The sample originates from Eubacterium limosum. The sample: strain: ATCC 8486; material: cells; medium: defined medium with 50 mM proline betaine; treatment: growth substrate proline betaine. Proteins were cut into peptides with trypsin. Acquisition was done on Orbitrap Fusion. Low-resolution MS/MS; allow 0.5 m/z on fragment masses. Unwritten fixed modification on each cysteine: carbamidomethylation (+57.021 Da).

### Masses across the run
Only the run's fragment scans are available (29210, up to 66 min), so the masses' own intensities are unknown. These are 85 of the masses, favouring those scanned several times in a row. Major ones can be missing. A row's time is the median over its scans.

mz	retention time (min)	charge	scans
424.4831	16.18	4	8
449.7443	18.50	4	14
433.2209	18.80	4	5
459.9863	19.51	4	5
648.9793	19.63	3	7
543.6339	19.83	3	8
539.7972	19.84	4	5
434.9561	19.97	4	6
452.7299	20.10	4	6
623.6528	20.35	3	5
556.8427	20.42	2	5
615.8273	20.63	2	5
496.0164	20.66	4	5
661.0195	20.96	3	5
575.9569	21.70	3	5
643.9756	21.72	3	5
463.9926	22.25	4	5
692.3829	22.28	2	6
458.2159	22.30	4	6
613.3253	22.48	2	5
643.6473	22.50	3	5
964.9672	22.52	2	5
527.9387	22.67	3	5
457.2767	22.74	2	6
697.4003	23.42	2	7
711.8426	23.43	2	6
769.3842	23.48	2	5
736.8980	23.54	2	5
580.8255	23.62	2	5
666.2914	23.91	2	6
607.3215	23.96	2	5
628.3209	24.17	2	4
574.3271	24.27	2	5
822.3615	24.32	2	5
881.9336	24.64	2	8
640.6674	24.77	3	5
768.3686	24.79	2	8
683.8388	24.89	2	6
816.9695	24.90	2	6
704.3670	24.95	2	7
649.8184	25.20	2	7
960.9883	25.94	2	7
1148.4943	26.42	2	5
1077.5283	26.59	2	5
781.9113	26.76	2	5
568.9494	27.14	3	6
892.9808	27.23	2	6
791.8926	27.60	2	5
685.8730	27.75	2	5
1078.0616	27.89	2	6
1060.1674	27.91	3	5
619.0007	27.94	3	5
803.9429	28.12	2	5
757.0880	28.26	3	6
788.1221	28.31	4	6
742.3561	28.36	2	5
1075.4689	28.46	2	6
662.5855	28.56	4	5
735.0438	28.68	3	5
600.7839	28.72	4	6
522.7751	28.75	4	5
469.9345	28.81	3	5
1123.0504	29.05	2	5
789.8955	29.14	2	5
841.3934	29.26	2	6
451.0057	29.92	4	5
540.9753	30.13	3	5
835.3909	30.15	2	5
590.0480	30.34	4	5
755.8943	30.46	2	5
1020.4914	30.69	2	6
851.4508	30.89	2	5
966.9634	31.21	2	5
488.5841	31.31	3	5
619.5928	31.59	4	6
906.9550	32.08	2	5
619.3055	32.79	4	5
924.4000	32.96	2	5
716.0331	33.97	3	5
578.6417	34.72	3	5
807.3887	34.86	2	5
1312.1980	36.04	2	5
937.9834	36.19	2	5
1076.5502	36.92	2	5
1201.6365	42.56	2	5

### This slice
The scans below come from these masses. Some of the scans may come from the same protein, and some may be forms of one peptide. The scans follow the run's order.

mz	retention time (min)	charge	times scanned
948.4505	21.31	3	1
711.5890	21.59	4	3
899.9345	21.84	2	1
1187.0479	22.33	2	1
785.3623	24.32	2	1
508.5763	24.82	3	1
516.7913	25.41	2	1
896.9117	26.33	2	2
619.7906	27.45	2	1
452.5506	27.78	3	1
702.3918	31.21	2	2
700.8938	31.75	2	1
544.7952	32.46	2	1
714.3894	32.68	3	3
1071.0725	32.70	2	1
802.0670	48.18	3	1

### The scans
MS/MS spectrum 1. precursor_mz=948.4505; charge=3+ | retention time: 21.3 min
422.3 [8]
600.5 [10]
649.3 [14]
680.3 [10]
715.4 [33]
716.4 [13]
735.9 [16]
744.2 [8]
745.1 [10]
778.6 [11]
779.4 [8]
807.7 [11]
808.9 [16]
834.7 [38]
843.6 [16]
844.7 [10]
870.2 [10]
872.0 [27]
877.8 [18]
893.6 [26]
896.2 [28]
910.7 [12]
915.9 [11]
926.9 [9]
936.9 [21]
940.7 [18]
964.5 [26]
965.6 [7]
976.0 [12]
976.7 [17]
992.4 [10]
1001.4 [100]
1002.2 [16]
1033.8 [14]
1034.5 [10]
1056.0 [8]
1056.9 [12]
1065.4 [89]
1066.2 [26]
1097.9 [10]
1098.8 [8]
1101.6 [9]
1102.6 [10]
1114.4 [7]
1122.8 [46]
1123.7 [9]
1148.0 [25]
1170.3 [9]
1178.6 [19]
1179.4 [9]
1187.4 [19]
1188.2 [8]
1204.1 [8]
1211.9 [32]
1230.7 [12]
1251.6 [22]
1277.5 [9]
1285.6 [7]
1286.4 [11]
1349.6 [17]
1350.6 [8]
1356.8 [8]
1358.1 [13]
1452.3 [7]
Peak labels: y4 or b7^2 422.3, b5 600.5, y6 649.3, y12^2 680.3, b6 715.4, b6 13C 716.4, y7 778.6, b14^2 807.7, y14^2 808.9, y22^3 834.7, b7 843.6, b7 13C 844.7, b15^2 872.0, y23^3 877.8, y8 893.6, y16^2 896.2, y24^3 915.9, b16^2 or b8 940.7, y9 964.5, y9 13C 965.6, b17^2 976.0, y18^2 1001.4, b18^2 1033.8, y19^2 1065.4, y10 1101.6, y20^2 1122.8, b20^2 1148.0, y21^2 1187.4, b21^2 1211.9, y11 1230.7, b22^2 1285.6, b12 1356.8
Top candidate: VNEKEDKPLSSEEQEHADEVQFGAK
ID confidence: firm, 99%

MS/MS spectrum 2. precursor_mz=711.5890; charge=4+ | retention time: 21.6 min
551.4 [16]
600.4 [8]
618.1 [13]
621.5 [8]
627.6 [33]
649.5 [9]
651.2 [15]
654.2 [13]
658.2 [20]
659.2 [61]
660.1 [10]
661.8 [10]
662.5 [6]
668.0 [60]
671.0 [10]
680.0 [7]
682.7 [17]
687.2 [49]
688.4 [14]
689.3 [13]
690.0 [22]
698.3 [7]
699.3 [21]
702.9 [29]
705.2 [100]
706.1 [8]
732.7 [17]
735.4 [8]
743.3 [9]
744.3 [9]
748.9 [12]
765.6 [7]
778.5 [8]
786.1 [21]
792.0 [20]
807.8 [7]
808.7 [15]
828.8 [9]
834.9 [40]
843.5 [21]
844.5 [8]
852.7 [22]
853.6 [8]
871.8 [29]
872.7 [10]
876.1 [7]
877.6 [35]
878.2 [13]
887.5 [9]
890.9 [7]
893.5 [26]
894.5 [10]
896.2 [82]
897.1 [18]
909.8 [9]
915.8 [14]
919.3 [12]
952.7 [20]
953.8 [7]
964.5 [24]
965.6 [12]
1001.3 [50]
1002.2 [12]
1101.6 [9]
Same neutral mass as scan 1, at another charge and at about the same time. Shared peaks include scan 1's y7, y8, y9, y10, y12^2, y16^2, y18^2 and y23^3.
Peak labels: b5 600.4, b16^3 627.6, y6 649.5, y18^3 668.0, y12^2 680.0, b6-NH3 698.3, y13^2 744.3, b20^3 765.6, y7 778.5, b14^2 807.8, b7 843.5, b7 13C 844.5, y15^2 852.7, y23^3 877.6, y8 893.5, y8 13C 894.5, y16^2 896.2, y17^2 952.7, y9 964.5, y9 13C 965.6, y18^2 1001.3, y10 1101.6
Top candidate: VNEKEDKPLSSEEQEHADEVQFGAK
ID confidence: firm, 99%

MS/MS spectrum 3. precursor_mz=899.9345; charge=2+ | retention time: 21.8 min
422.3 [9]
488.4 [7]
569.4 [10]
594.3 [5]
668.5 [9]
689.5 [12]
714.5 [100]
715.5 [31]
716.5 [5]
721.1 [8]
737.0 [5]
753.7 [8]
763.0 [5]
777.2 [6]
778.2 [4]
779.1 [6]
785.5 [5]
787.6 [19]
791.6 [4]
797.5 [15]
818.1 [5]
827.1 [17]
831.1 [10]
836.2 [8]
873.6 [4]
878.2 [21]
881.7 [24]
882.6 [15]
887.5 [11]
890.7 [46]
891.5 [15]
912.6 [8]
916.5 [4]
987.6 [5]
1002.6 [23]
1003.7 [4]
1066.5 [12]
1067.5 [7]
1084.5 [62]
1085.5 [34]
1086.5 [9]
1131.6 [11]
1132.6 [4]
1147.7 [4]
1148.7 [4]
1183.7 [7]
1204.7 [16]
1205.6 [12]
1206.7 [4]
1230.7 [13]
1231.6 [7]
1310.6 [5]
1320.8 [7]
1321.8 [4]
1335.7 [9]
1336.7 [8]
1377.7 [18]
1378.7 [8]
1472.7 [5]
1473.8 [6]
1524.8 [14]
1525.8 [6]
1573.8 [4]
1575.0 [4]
Peak labels: y4 422.3, y5 569.4, y6 668.5, b11^2 689.5, y12^2 721.1, y13^2 785.5, y7 797.5, b14^2 827.1, b7 887.5, precursor-H2O^2 890.7, y8 912.6, b8 1002.6, b8 13C 1003.7, b9 1131.6, b9 13C 1132.6, y10 1183.7, b10 1230.7, b10 13C 1231.6, b11 1377.7, b11 13C 1378.7, b12 1524.8, b12 13C 1525.8
Top candidate: TKEQERDDEVFFGAK
ID confidence: firm, 99%

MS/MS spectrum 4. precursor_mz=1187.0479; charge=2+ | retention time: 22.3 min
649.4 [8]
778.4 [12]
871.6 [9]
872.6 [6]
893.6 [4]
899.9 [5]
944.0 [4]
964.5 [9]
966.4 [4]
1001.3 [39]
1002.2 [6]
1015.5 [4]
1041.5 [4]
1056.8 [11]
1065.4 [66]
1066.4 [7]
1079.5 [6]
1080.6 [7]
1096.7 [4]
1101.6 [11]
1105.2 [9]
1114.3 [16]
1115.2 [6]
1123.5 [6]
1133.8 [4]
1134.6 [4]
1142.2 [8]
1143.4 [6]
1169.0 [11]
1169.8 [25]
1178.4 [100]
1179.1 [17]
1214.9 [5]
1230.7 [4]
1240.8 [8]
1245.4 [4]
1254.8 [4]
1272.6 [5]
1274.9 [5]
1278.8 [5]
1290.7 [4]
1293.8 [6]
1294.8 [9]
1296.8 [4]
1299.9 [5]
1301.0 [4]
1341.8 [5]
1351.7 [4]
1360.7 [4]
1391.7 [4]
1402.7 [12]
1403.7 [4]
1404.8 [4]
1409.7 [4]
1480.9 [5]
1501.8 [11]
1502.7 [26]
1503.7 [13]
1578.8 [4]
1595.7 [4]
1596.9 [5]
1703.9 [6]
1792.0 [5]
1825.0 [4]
Relative to scan 2, this peptide measures about 470.25 Da lighter. Shared peaks include scan 2's y6, y7, y8, y9, y10 and y18^2.
Peak labels: y6 649.4, y7 778.4, y8 893.6, y9 964.5, y18^2 1001.3, b9 1015.5, y19^2 1065.4, y10 1101.6, b20-H2O^2 1105.2, b20^2 or y20-NH3^2 1114.3, precursor-H2O^2 1178.4, y11 1230.7, b11 1272.6, b12-H2O 1391.7, b12 1409.7, b14-NH3 1578.8, b14 1595.7, b14 13C 1596.9, y15 1703.9
Top candidate: EDKPLSSEEQEHADEVQFGAK
ID confidence: firm, 99%

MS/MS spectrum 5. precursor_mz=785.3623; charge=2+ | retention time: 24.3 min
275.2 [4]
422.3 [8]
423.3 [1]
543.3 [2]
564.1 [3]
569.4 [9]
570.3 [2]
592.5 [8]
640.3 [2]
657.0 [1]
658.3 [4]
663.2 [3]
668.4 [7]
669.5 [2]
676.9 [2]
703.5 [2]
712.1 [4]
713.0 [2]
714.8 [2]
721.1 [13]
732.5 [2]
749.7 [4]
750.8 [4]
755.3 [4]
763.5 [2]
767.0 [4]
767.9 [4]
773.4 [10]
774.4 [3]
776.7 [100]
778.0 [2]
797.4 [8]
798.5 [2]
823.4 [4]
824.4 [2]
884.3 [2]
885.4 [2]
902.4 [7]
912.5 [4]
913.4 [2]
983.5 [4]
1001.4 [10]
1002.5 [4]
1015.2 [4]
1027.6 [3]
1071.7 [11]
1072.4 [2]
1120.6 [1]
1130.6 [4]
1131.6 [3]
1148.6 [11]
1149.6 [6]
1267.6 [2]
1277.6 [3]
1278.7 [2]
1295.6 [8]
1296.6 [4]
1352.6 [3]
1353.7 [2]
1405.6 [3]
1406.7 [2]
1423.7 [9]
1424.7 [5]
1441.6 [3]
Against scan 3, the neutral mass is about 229.14 Da lighter. The peaks in common include scan 3's y4, y5, y6, y7, y8 and y12^2. Shifted by that mass: that scan's b7 to 658.3 (b5 here), b8 to 773.4 (b6 here), b9 to 902.4 (b7 here), b10 to 1001.4 (b8 here), b11 to 1148.6 (b9 here).
Peak labels: y3 275.2, y4 422.3, y4 13C 423.3, b4 543.3, y5 569.4, y5 13C 570.3, y10^2 592.5, b5-H2O 640.3, b5 658.3, y6 668.4, y6 13C 669.5, y12^2 721.1, b6-H2O 755.3, b6 773.4, b6 13C 774.4, precursor-H2O^2 776.7, y7 797.4, y7 13C 798.5, b7-H2O 884.3, b7 902.4, y8 912.5, y8 13C 913.4, b8-H2O 983.5, b8 1001.4, b8 13C 1002.5, y9 1027.6, b9-H2O 1130.6, b9 1148.6, b9 13C 1149.6, a10 1267.6, b10-H2O 1277.6, b10 1295.6, b10 13C 1296.6, b11 1352.6, b11 13C 1353.7, b12-H2O 1405.6, b12 1423.7, b12 13C 1424.7
Top candidate: EQERDDEVFFGAK
ID confidence: firm, 99%

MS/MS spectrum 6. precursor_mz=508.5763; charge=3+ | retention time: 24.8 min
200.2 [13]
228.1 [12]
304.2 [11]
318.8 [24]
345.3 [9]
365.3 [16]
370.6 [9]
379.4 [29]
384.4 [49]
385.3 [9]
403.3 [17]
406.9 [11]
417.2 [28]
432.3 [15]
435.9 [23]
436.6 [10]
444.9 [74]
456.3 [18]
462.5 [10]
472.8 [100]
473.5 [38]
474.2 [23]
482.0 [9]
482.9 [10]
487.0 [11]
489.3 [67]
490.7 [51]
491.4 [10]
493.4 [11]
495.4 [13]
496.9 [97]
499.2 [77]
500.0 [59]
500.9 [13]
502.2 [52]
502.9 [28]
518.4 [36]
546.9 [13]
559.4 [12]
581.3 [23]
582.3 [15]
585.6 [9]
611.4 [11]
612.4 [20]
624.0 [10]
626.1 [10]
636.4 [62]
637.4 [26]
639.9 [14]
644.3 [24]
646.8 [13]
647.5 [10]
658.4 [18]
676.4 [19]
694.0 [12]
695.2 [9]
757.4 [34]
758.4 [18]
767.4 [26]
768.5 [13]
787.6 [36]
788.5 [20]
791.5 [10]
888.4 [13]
Peak labels: y6^2 318.8, b6^2 379.4, y7^2 384.4, y4 432.3, b7-H2O^2 435.9, b7^2 444.9, y5 489.3, precursor-H2O^3 502.9, b8^2 518.4, b9^2 546.9, y6 636.4, y6 13C 637.4, b11^2 639.9, b5 644.3, b6 757.4, b6 13C 758.4, y7 767.4, y7 13C 768.5, b7 888.4
Top candidate: ERNDEIMFGADVK
ID confidence: firm, 99%

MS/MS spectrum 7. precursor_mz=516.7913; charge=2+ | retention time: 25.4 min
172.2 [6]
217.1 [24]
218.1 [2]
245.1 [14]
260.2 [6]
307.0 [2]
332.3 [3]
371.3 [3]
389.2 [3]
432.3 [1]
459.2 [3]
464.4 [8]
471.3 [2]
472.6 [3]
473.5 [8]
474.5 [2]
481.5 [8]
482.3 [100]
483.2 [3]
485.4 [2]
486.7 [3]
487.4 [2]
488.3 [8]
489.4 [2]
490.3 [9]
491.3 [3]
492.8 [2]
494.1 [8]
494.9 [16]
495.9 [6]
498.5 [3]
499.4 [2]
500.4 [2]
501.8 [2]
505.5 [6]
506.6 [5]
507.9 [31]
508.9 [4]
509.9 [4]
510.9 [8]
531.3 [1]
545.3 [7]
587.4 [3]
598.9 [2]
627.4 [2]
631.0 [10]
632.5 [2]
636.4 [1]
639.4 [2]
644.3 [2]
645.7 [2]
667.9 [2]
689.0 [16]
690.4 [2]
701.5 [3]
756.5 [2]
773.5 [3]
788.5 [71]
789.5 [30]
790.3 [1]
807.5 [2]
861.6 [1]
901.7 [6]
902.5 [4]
Peak labels: y2 260.2, y3-H2O 371.3, y3 389.2, y9-H2O^2 464.4, precursor-H2O^2 507.9, b7 644.3, b8 773.5
Top candidate: SGMVIGVEIK
ID confidence: fair, 65%
Could also be: something else [speculative, 35%]

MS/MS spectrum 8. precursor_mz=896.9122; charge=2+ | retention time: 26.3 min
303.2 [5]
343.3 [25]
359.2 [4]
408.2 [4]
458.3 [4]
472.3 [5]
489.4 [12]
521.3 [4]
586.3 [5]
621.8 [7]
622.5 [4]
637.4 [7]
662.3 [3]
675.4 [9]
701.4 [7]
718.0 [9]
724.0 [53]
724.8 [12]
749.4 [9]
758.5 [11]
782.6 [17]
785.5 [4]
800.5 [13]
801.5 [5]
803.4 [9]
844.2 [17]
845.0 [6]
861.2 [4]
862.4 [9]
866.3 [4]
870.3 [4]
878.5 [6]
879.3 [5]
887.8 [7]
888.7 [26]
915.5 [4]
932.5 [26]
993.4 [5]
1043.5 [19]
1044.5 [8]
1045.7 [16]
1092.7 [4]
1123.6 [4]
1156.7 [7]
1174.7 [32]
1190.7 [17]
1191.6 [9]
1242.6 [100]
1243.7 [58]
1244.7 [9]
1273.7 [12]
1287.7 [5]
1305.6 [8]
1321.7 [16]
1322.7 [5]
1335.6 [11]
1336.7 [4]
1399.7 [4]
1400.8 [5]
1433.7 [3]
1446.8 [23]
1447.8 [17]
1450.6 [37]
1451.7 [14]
Peak labels: y3 343.3, b3 359.2, y4 458.3, b4 472.3, b5-NH3 586.3, y6 701.4, y13^2 718.0, y14^2 782.6, y7 800.5, y7 13C 801.5, b8 878.5, precursor-NH3^2 888.7, y8 915.5, b9 993.4, y10 1043.5, y10 13C 1044.5, y11 1190.7, y11 13C 1191.6, y12 1321.7, y12 13C 1322.7, b12 1335.6, b12 13C 1336.7, b13-NH3 1433.7, b13 1450.6, b13 13C 1451.7
Top candidate: NDEIMFGADVKDDPAR
ID confidence: firm, 99%

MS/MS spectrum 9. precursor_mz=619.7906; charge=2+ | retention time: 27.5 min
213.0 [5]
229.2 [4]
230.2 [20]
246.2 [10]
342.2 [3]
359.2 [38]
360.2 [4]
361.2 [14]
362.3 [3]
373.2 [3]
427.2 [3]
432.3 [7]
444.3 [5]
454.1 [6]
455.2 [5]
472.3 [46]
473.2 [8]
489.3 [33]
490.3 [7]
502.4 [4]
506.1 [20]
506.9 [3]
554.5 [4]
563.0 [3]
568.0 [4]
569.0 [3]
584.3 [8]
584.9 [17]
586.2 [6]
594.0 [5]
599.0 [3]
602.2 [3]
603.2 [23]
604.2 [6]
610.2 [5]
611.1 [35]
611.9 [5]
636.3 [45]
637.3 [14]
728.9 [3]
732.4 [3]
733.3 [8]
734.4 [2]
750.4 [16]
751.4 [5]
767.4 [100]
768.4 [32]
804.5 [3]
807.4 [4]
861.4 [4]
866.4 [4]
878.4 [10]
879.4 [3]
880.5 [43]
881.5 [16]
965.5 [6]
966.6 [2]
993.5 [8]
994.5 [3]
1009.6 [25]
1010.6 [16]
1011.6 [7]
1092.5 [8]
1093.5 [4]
Compared with scan 6, the neutral mass is about 285.14 Da lighter. Shared peaks include scan 6's y4, y5, y6 and y7. Moved by the same mass: scan 6's b5 to 359.2 (b3 here), b6 to 472.3 (b4 here), b7 to 603.2 (b5 here).
Peak labels: b2-NH3 213.0, y2-NH3 229.2, b2 230.2, y2 246.2, b3-NH3 342.2, b3 359.2, b3 13C 360.2, y3 361.2, y3 13C 362.3, y4 432.3, a4 444.3, b4 472.3, b4 13C 473.2, y5 489.3, y5 13C 490.3, b5-NH3 586.2, b5 603.2, b5 13C 604.2, precursor-H2O^2 611.1, y6 636.3, y6 13C 637.3, b6-H2O 732.4, b6-NH3 733.3, b6-NH3 13C 734.4, b6 750.4, b6 13C 751.4, y7 767.4, y7 13C 768.4, b7 807.4, b8-NH3 861.4, b8 878.4, b8 13C 879.4, y8 880.5, y8 13C 881.5, b9 993.5, b9 13C 994.5, y9 1009.6, y9 13C 1010.6, b10 1092.5, b10 13C 1093.5
Top candidate: NDEIMFGADVK
ID confidence: firm, 99%

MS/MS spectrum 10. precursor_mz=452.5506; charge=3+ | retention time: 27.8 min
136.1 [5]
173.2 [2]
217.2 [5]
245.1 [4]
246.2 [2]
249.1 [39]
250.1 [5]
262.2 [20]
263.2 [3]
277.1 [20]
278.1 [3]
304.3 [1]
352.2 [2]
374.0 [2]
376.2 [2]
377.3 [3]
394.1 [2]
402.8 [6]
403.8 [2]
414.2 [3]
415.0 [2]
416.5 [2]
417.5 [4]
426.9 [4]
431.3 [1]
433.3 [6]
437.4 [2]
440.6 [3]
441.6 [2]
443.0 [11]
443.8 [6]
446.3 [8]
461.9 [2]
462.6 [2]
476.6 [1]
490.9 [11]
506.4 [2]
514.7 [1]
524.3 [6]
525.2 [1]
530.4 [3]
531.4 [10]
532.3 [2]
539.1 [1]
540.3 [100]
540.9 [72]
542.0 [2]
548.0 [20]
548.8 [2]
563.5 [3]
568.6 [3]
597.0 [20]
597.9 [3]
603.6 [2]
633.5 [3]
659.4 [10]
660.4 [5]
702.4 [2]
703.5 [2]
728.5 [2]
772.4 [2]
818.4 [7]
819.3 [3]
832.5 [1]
Peak labels: y2-NH3 245.1, a2 249.1, y2 262.2, b2 277.1, b3 376.2, y3 377.3, y7^2 433.3, y8^2 490.9, y4 524.3, y4 13C 525.2, y9-H2O^2 531.4, y9^2 540.3, b9^2 548.0, y10^2 597.0
Top candidate: YLVDHGFFDSR
ID confidence: firm, 99%

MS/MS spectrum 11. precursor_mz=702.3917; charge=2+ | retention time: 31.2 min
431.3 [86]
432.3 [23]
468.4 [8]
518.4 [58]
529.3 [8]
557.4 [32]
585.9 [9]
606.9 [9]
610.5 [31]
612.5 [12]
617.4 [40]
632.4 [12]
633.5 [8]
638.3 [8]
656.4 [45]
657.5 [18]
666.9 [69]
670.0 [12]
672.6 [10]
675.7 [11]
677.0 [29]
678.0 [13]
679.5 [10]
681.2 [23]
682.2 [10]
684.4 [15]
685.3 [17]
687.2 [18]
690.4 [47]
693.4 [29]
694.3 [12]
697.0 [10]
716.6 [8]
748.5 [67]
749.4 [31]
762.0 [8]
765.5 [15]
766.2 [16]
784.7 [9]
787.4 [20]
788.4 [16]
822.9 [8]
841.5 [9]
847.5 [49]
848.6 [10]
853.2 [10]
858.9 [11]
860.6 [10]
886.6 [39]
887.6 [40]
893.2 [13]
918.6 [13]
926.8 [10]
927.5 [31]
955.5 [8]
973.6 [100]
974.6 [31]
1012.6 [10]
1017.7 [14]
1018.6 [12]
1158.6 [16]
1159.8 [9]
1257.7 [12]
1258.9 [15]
Peak labels: y4 431.3, y4 13C 432.3, y5 518.4, a6 529.3, b6 557.4, y12^2 610.5, y6 617.4, b7 656.4, b7 13C 657.5, y13^2 666.9, precursor-H2O^2 693.4, y7 748.5, y7 13C 749.4, b8 787.4, y8 847.5, y8 13C 848.6, b9 886.6, b10-H2O 955.5, b10 973.6, b10 13C 974.6, b11-H2O 1012.6, y10 1017.7, b12 1158.6, b12 13C 1159.8, b13 1257.7
Top candidate: AIMAGLVMVSGQVK
ID confidence: firm, 99%

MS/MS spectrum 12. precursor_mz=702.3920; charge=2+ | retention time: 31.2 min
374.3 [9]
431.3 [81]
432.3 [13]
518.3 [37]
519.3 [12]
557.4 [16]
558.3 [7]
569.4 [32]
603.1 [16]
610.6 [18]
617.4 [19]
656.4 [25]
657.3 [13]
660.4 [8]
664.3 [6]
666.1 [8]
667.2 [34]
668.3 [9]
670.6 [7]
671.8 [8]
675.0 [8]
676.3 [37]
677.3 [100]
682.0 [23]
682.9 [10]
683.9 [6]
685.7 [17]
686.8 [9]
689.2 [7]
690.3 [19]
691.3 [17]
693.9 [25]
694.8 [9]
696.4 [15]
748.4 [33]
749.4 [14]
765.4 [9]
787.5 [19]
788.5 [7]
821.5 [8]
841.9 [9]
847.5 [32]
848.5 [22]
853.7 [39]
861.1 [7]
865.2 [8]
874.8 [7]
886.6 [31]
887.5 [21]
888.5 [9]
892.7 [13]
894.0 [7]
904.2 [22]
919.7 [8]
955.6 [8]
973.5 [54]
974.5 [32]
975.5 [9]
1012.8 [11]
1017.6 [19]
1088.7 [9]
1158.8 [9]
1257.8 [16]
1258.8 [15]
The same precursor as scan 11 and at about the same time. Shared peaks include scan 11's y4, y5, y6, y7, y8, y10, y12^2 and y13^2.
Peak labels: y3 374.3, y4 431.3, y4 13C 432.3, y5 518.3, y5 13C 519.3, b6 557.4, b6 13C 558.3, y12^2 610.6, y6 617.4, b7 656.4, b7 13C 657.3, y13^2 667.2, y7 748.4, y7 13C 749.4, b8 787.5, b8 13C 788.5, y8 847.5, y8 13C 848.5, b9 886.6, b9 13C 887.5, b10-H2O 955.6, b10 973.5, b10 13C 974.5, y10 1017.6, y11 1088.7, b12 1158.8, b13 1257.8, b13 13C 1258.8
Top candidate: AIMAGLVMVSGQVK
ID confidence: firm, 99%

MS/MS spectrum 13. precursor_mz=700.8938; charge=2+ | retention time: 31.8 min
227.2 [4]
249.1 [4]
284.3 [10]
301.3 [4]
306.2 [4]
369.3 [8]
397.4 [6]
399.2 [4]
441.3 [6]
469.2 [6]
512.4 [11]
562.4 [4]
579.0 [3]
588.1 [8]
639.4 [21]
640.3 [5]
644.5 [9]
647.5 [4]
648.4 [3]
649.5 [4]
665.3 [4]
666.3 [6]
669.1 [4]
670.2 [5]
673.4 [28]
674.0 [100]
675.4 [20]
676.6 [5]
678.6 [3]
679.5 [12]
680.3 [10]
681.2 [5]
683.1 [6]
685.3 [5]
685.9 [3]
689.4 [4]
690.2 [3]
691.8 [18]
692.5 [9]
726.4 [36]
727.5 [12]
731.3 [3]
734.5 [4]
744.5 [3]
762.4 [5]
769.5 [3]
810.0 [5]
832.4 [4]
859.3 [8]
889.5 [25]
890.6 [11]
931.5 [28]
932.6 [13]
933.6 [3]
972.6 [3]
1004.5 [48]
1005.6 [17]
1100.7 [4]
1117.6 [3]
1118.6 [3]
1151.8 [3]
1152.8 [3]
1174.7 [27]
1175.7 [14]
Peak labels: b3 284.3, y3 301.3, a4 369.3, b4 397.4, b5 512.4, y6 639.4, y6 13C 640.3, y12^2 644.5, b6 675.4, b6 13C 676.6, precursor-H2O^2 691.8, y7 726.4, y7 13C 727.5, a7 734.5, b7-H2O 744.5, b7 762.4, b8 859.3, y8 889.5, y8 13C 890.6, b9 972.6, y9 1004.5, y9 13C 1005.6, y10 1117.6, y11 1174.7, y11 13C 1175.7
Top candidate: ILGLDYSPIQGPK
ID confidence: firm, 99%

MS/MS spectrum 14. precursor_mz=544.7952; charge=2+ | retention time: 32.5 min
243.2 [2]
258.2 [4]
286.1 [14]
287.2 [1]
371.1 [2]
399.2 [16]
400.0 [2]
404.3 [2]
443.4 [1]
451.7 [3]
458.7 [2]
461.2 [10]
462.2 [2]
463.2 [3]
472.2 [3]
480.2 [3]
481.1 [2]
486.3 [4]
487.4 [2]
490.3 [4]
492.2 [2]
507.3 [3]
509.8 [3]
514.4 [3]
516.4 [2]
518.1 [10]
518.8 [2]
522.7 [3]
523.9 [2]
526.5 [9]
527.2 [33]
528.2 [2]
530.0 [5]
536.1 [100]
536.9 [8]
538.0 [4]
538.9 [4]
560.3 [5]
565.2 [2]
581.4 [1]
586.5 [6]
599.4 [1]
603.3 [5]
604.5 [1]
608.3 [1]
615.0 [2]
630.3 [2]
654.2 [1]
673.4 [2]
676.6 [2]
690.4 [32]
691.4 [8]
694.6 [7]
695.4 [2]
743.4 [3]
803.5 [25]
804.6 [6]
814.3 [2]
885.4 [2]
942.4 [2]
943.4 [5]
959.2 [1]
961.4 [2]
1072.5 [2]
Peak labels: a3 258.2, b3 286.1, a4 371.1, b4 399.2, b4 13C 400.0, y4-H2O 472.2, b5 486.3, y4 490.3, precursor-H2O^2 536.1, y5 603.3, y5 13C 604.5, y6 690.4, y6 13C 691.4, y7 803.5, y7 13C 804.6
Top candidate: DGLISLDDLK
ID confidence: firm, 99%

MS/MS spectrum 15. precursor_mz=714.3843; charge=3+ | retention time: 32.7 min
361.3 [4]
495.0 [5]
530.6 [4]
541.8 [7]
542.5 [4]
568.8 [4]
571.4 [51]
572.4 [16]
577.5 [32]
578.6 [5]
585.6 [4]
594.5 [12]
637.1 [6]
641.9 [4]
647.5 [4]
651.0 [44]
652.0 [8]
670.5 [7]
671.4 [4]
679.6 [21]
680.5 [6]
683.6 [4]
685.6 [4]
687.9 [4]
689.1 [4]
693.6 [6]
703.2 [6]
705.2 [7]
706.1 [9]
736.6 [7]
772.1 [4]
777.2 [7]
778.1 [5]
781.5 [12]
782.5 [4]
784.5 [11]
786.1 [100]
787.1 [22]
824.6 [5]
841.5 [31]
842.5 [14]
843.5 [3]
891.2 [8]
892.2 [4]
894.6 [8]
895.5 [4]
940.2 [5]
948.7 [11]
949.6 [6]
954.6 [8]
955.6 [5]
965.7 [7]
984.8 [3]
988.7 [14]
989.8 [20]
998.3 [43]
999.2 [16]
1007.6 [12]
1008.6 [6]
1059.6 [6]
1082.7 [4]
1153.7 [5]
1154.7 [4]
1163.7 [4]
Peak labels: y3 361.3, y10^2 530.6, y5 571.4, y5 13C 572.4, b11^2 577.5, y11^2 594.5, b12^2 651.0, y13^2 or b13^2 679.6, b14^2 736.6, y7 or b7 784.5, b15^2 786.1, y8 841.5, y8 13C 842.5, b17^2 891.2, b18^2 948.7, b9 954.6, b9 13C 955.6, y9 988.7, b19^2 998.3, y10 1059.6, b10 1082.7, b11 1153.7, b11 13C 1154.7
Top candidate: GIIFHTDAVQAFGNVPIDVK
ID confidence: firm, 99%

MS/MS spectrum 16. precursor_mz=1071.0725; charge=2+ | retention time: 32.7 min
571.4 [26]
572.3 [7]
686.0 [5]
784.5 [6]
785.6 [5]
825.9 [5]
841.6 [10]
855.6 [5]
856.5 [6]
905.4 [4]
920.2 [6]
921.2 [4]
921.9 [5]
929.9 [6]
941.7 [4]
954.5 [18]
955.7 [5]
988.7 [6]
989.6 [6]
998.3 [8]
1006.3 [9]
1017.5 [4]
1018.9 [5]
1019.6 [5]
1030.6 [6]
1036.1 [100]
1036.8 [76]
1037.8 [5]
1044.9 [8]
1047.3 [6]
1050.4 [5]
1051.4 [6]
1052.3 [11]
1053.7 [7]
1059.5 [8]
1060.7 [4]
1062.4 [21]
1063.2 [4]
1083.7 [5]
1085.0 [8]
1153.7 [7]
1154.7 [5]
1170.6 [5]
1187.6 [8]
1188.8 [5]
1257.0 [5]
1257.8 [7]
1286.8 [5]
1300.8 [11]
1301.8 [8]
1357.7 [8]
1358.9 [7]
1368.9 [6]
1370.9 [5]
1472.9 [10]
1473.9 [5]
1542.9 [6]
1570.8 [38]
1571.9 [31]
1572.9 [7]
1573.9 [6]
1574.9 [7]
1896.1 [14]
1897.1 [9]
Same neutral mass as scan 15, in a different charge state and at about the same time. Shared peaks include that scan's b9, b11, y5, y8, y9 and y10.
Peak labels: y5 571.4, y5 13C 572.3, y8 841.6, b8 855.6, b9 954.5, b9 13C 955.7, y9 988.7, y10 1059.5, precursor-H2O^2 1062.4, b11 1153.7, b11 13C 1154.7, y11-NH3 1170.6, y11 1187.6, y11 13C 1188.8, y12 1286.8, b12 1300.8, b12 13C 1301.8, b13 or y13 1357.7, y14 1472.9, y14 13C 1473.9, a15 1542.9, b15 1570.8, b15 13C 1571.9, b18 1896.1, b18 13C 1897.1
Top candidate: GIIFHTDAVQAFGNVPIDVK
ID confidence: firm, 99%

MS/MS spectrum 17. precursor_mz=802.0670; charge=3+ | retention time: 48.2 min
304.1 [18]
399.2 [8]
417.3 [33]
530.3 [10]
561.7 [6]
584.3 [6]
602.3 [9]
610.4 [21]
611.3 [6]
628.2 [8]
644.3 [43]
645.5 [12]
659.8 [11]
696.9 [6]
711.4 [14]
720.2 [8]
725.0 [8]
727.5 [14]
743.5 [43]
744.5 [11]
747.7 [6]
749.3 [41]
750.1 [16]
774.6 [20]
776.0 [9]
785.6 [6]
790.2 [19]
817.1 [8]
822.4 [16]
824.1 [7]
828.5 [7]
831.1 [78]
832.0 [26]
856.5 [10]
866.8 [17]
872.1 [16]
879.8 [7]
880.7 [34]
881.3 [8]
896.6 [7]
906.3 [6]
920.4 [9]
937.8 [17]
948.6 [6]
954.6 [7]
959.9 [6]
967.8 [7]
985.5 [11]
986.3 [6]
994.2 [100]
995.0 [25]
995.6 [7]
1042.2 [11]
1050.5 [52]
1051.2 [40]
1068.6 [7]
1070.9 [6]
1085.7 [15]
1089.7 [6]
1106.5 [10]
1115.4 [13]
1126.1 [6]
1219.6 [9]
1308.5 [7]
Peak labels: y2 304.1, y3-H2O 399.2, y3 417.3, y4 530.3, b10^2 610.4, y5 644.3, y5 13C 645.5, b11^2 659.8, y6 743.5, y6 13C 744.5, b13^2 774.6, b7 828.5, b14^2 831.1, y7 856.5, b15^2 880.7, b16^2 937.8, b17^2 994.2, b18^2 1050.5, y9-NH3 1068.6, y9 1085.7, b19^2 1115.4, b10 1219.6
Top candidate: HTTMEDIEYVVDNLVNIIER isolated at M+1
ID confidence: firm, 99%

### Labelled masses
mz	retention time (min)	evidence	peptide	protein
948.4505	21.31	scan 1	VNEKEDKPLSSEEQEHADEVQFGAK	Uncharacterized protein (A0AAC9QU55)
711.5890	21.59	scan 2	VNEKEDKPLSSEEQEHADEVQFGAK	Uncharacterized protein (A0AAC9QU55)
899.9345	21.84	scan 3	TKEQERDDEVFFGAK	Uncharacterized protein (A0AAC9QU55)
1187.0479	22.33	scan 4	EDKPLSSEEQEHADEVQFGAK	Uncharacterized protein (A0AAC9QU55)
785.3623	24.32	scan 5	EQERDDEVFFGAK	Uncharacterized protein (A0AAC9QU55)
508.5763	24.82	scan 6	ERNDEIMFGADVK	Uncharacterized protein (A0AAC9QU55)
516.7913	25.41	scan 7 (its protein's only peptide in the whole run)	SGMVIGVEIK (uncertain)	Type IV secretory system Conjugative DNA transfer (A0A6N3HEH6), if the peptide is right (rests on one peptide)
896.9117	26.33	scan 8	NDEIMFGADVKDDPAR	Uncharacterized protein (A0AAC9QU55)
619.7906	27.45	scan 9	NDEIMFGADVK	Uncharacterized protein (A0AAC9QU55)
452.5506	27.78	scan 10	YLVDHGFFDSR	TlyA family RNA methyltransferase (A0ABT5ULB8)
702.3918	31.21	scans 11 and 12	AIMAGLVMVSGQVK	TlyA family RNA methyltransferase (A0ABT5ULB8)
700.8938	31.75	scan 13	ILGLDYSPIQGPK	TlyA family RNA methyltransferase (A0ABT5ULB8)
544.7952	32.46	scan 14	DGLISLDDLK	iscS
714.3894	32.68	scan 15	GIIFHTDAVQAFGNVPIDVK	iscS
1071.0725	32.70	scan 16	GIIFHTDAVQAFGNVPIDVK	iscS
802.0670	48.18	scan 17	HTTMEDIEYVVDNLVNIIER isolated at M+1	iscS

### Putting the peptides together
- Scans 1, 2, 3, 4, 5, 6, 8 and 9: 7 peptides of Uncharacterized protein (B2M23_10700, A0AAC9QU55). These scans cover residues 7-24 and 29-68 of its 71 residues.
- Scans 10, 11, 12 and 13: 3 peptides of TlyA family RNA methyltransferase (PTZ04_05420, A0ABT5ULB8). These scans cover residues 9-19, 25-38 and 223-235 of its 283 residues.
- Scans 14, 15, 16 and 17: 3 peptides of Cysteine desulfurase IscS (iscS, A0AAC9W2X0). These scans cover residues 125-134, 170-189 and 357-376 of its 402 residues.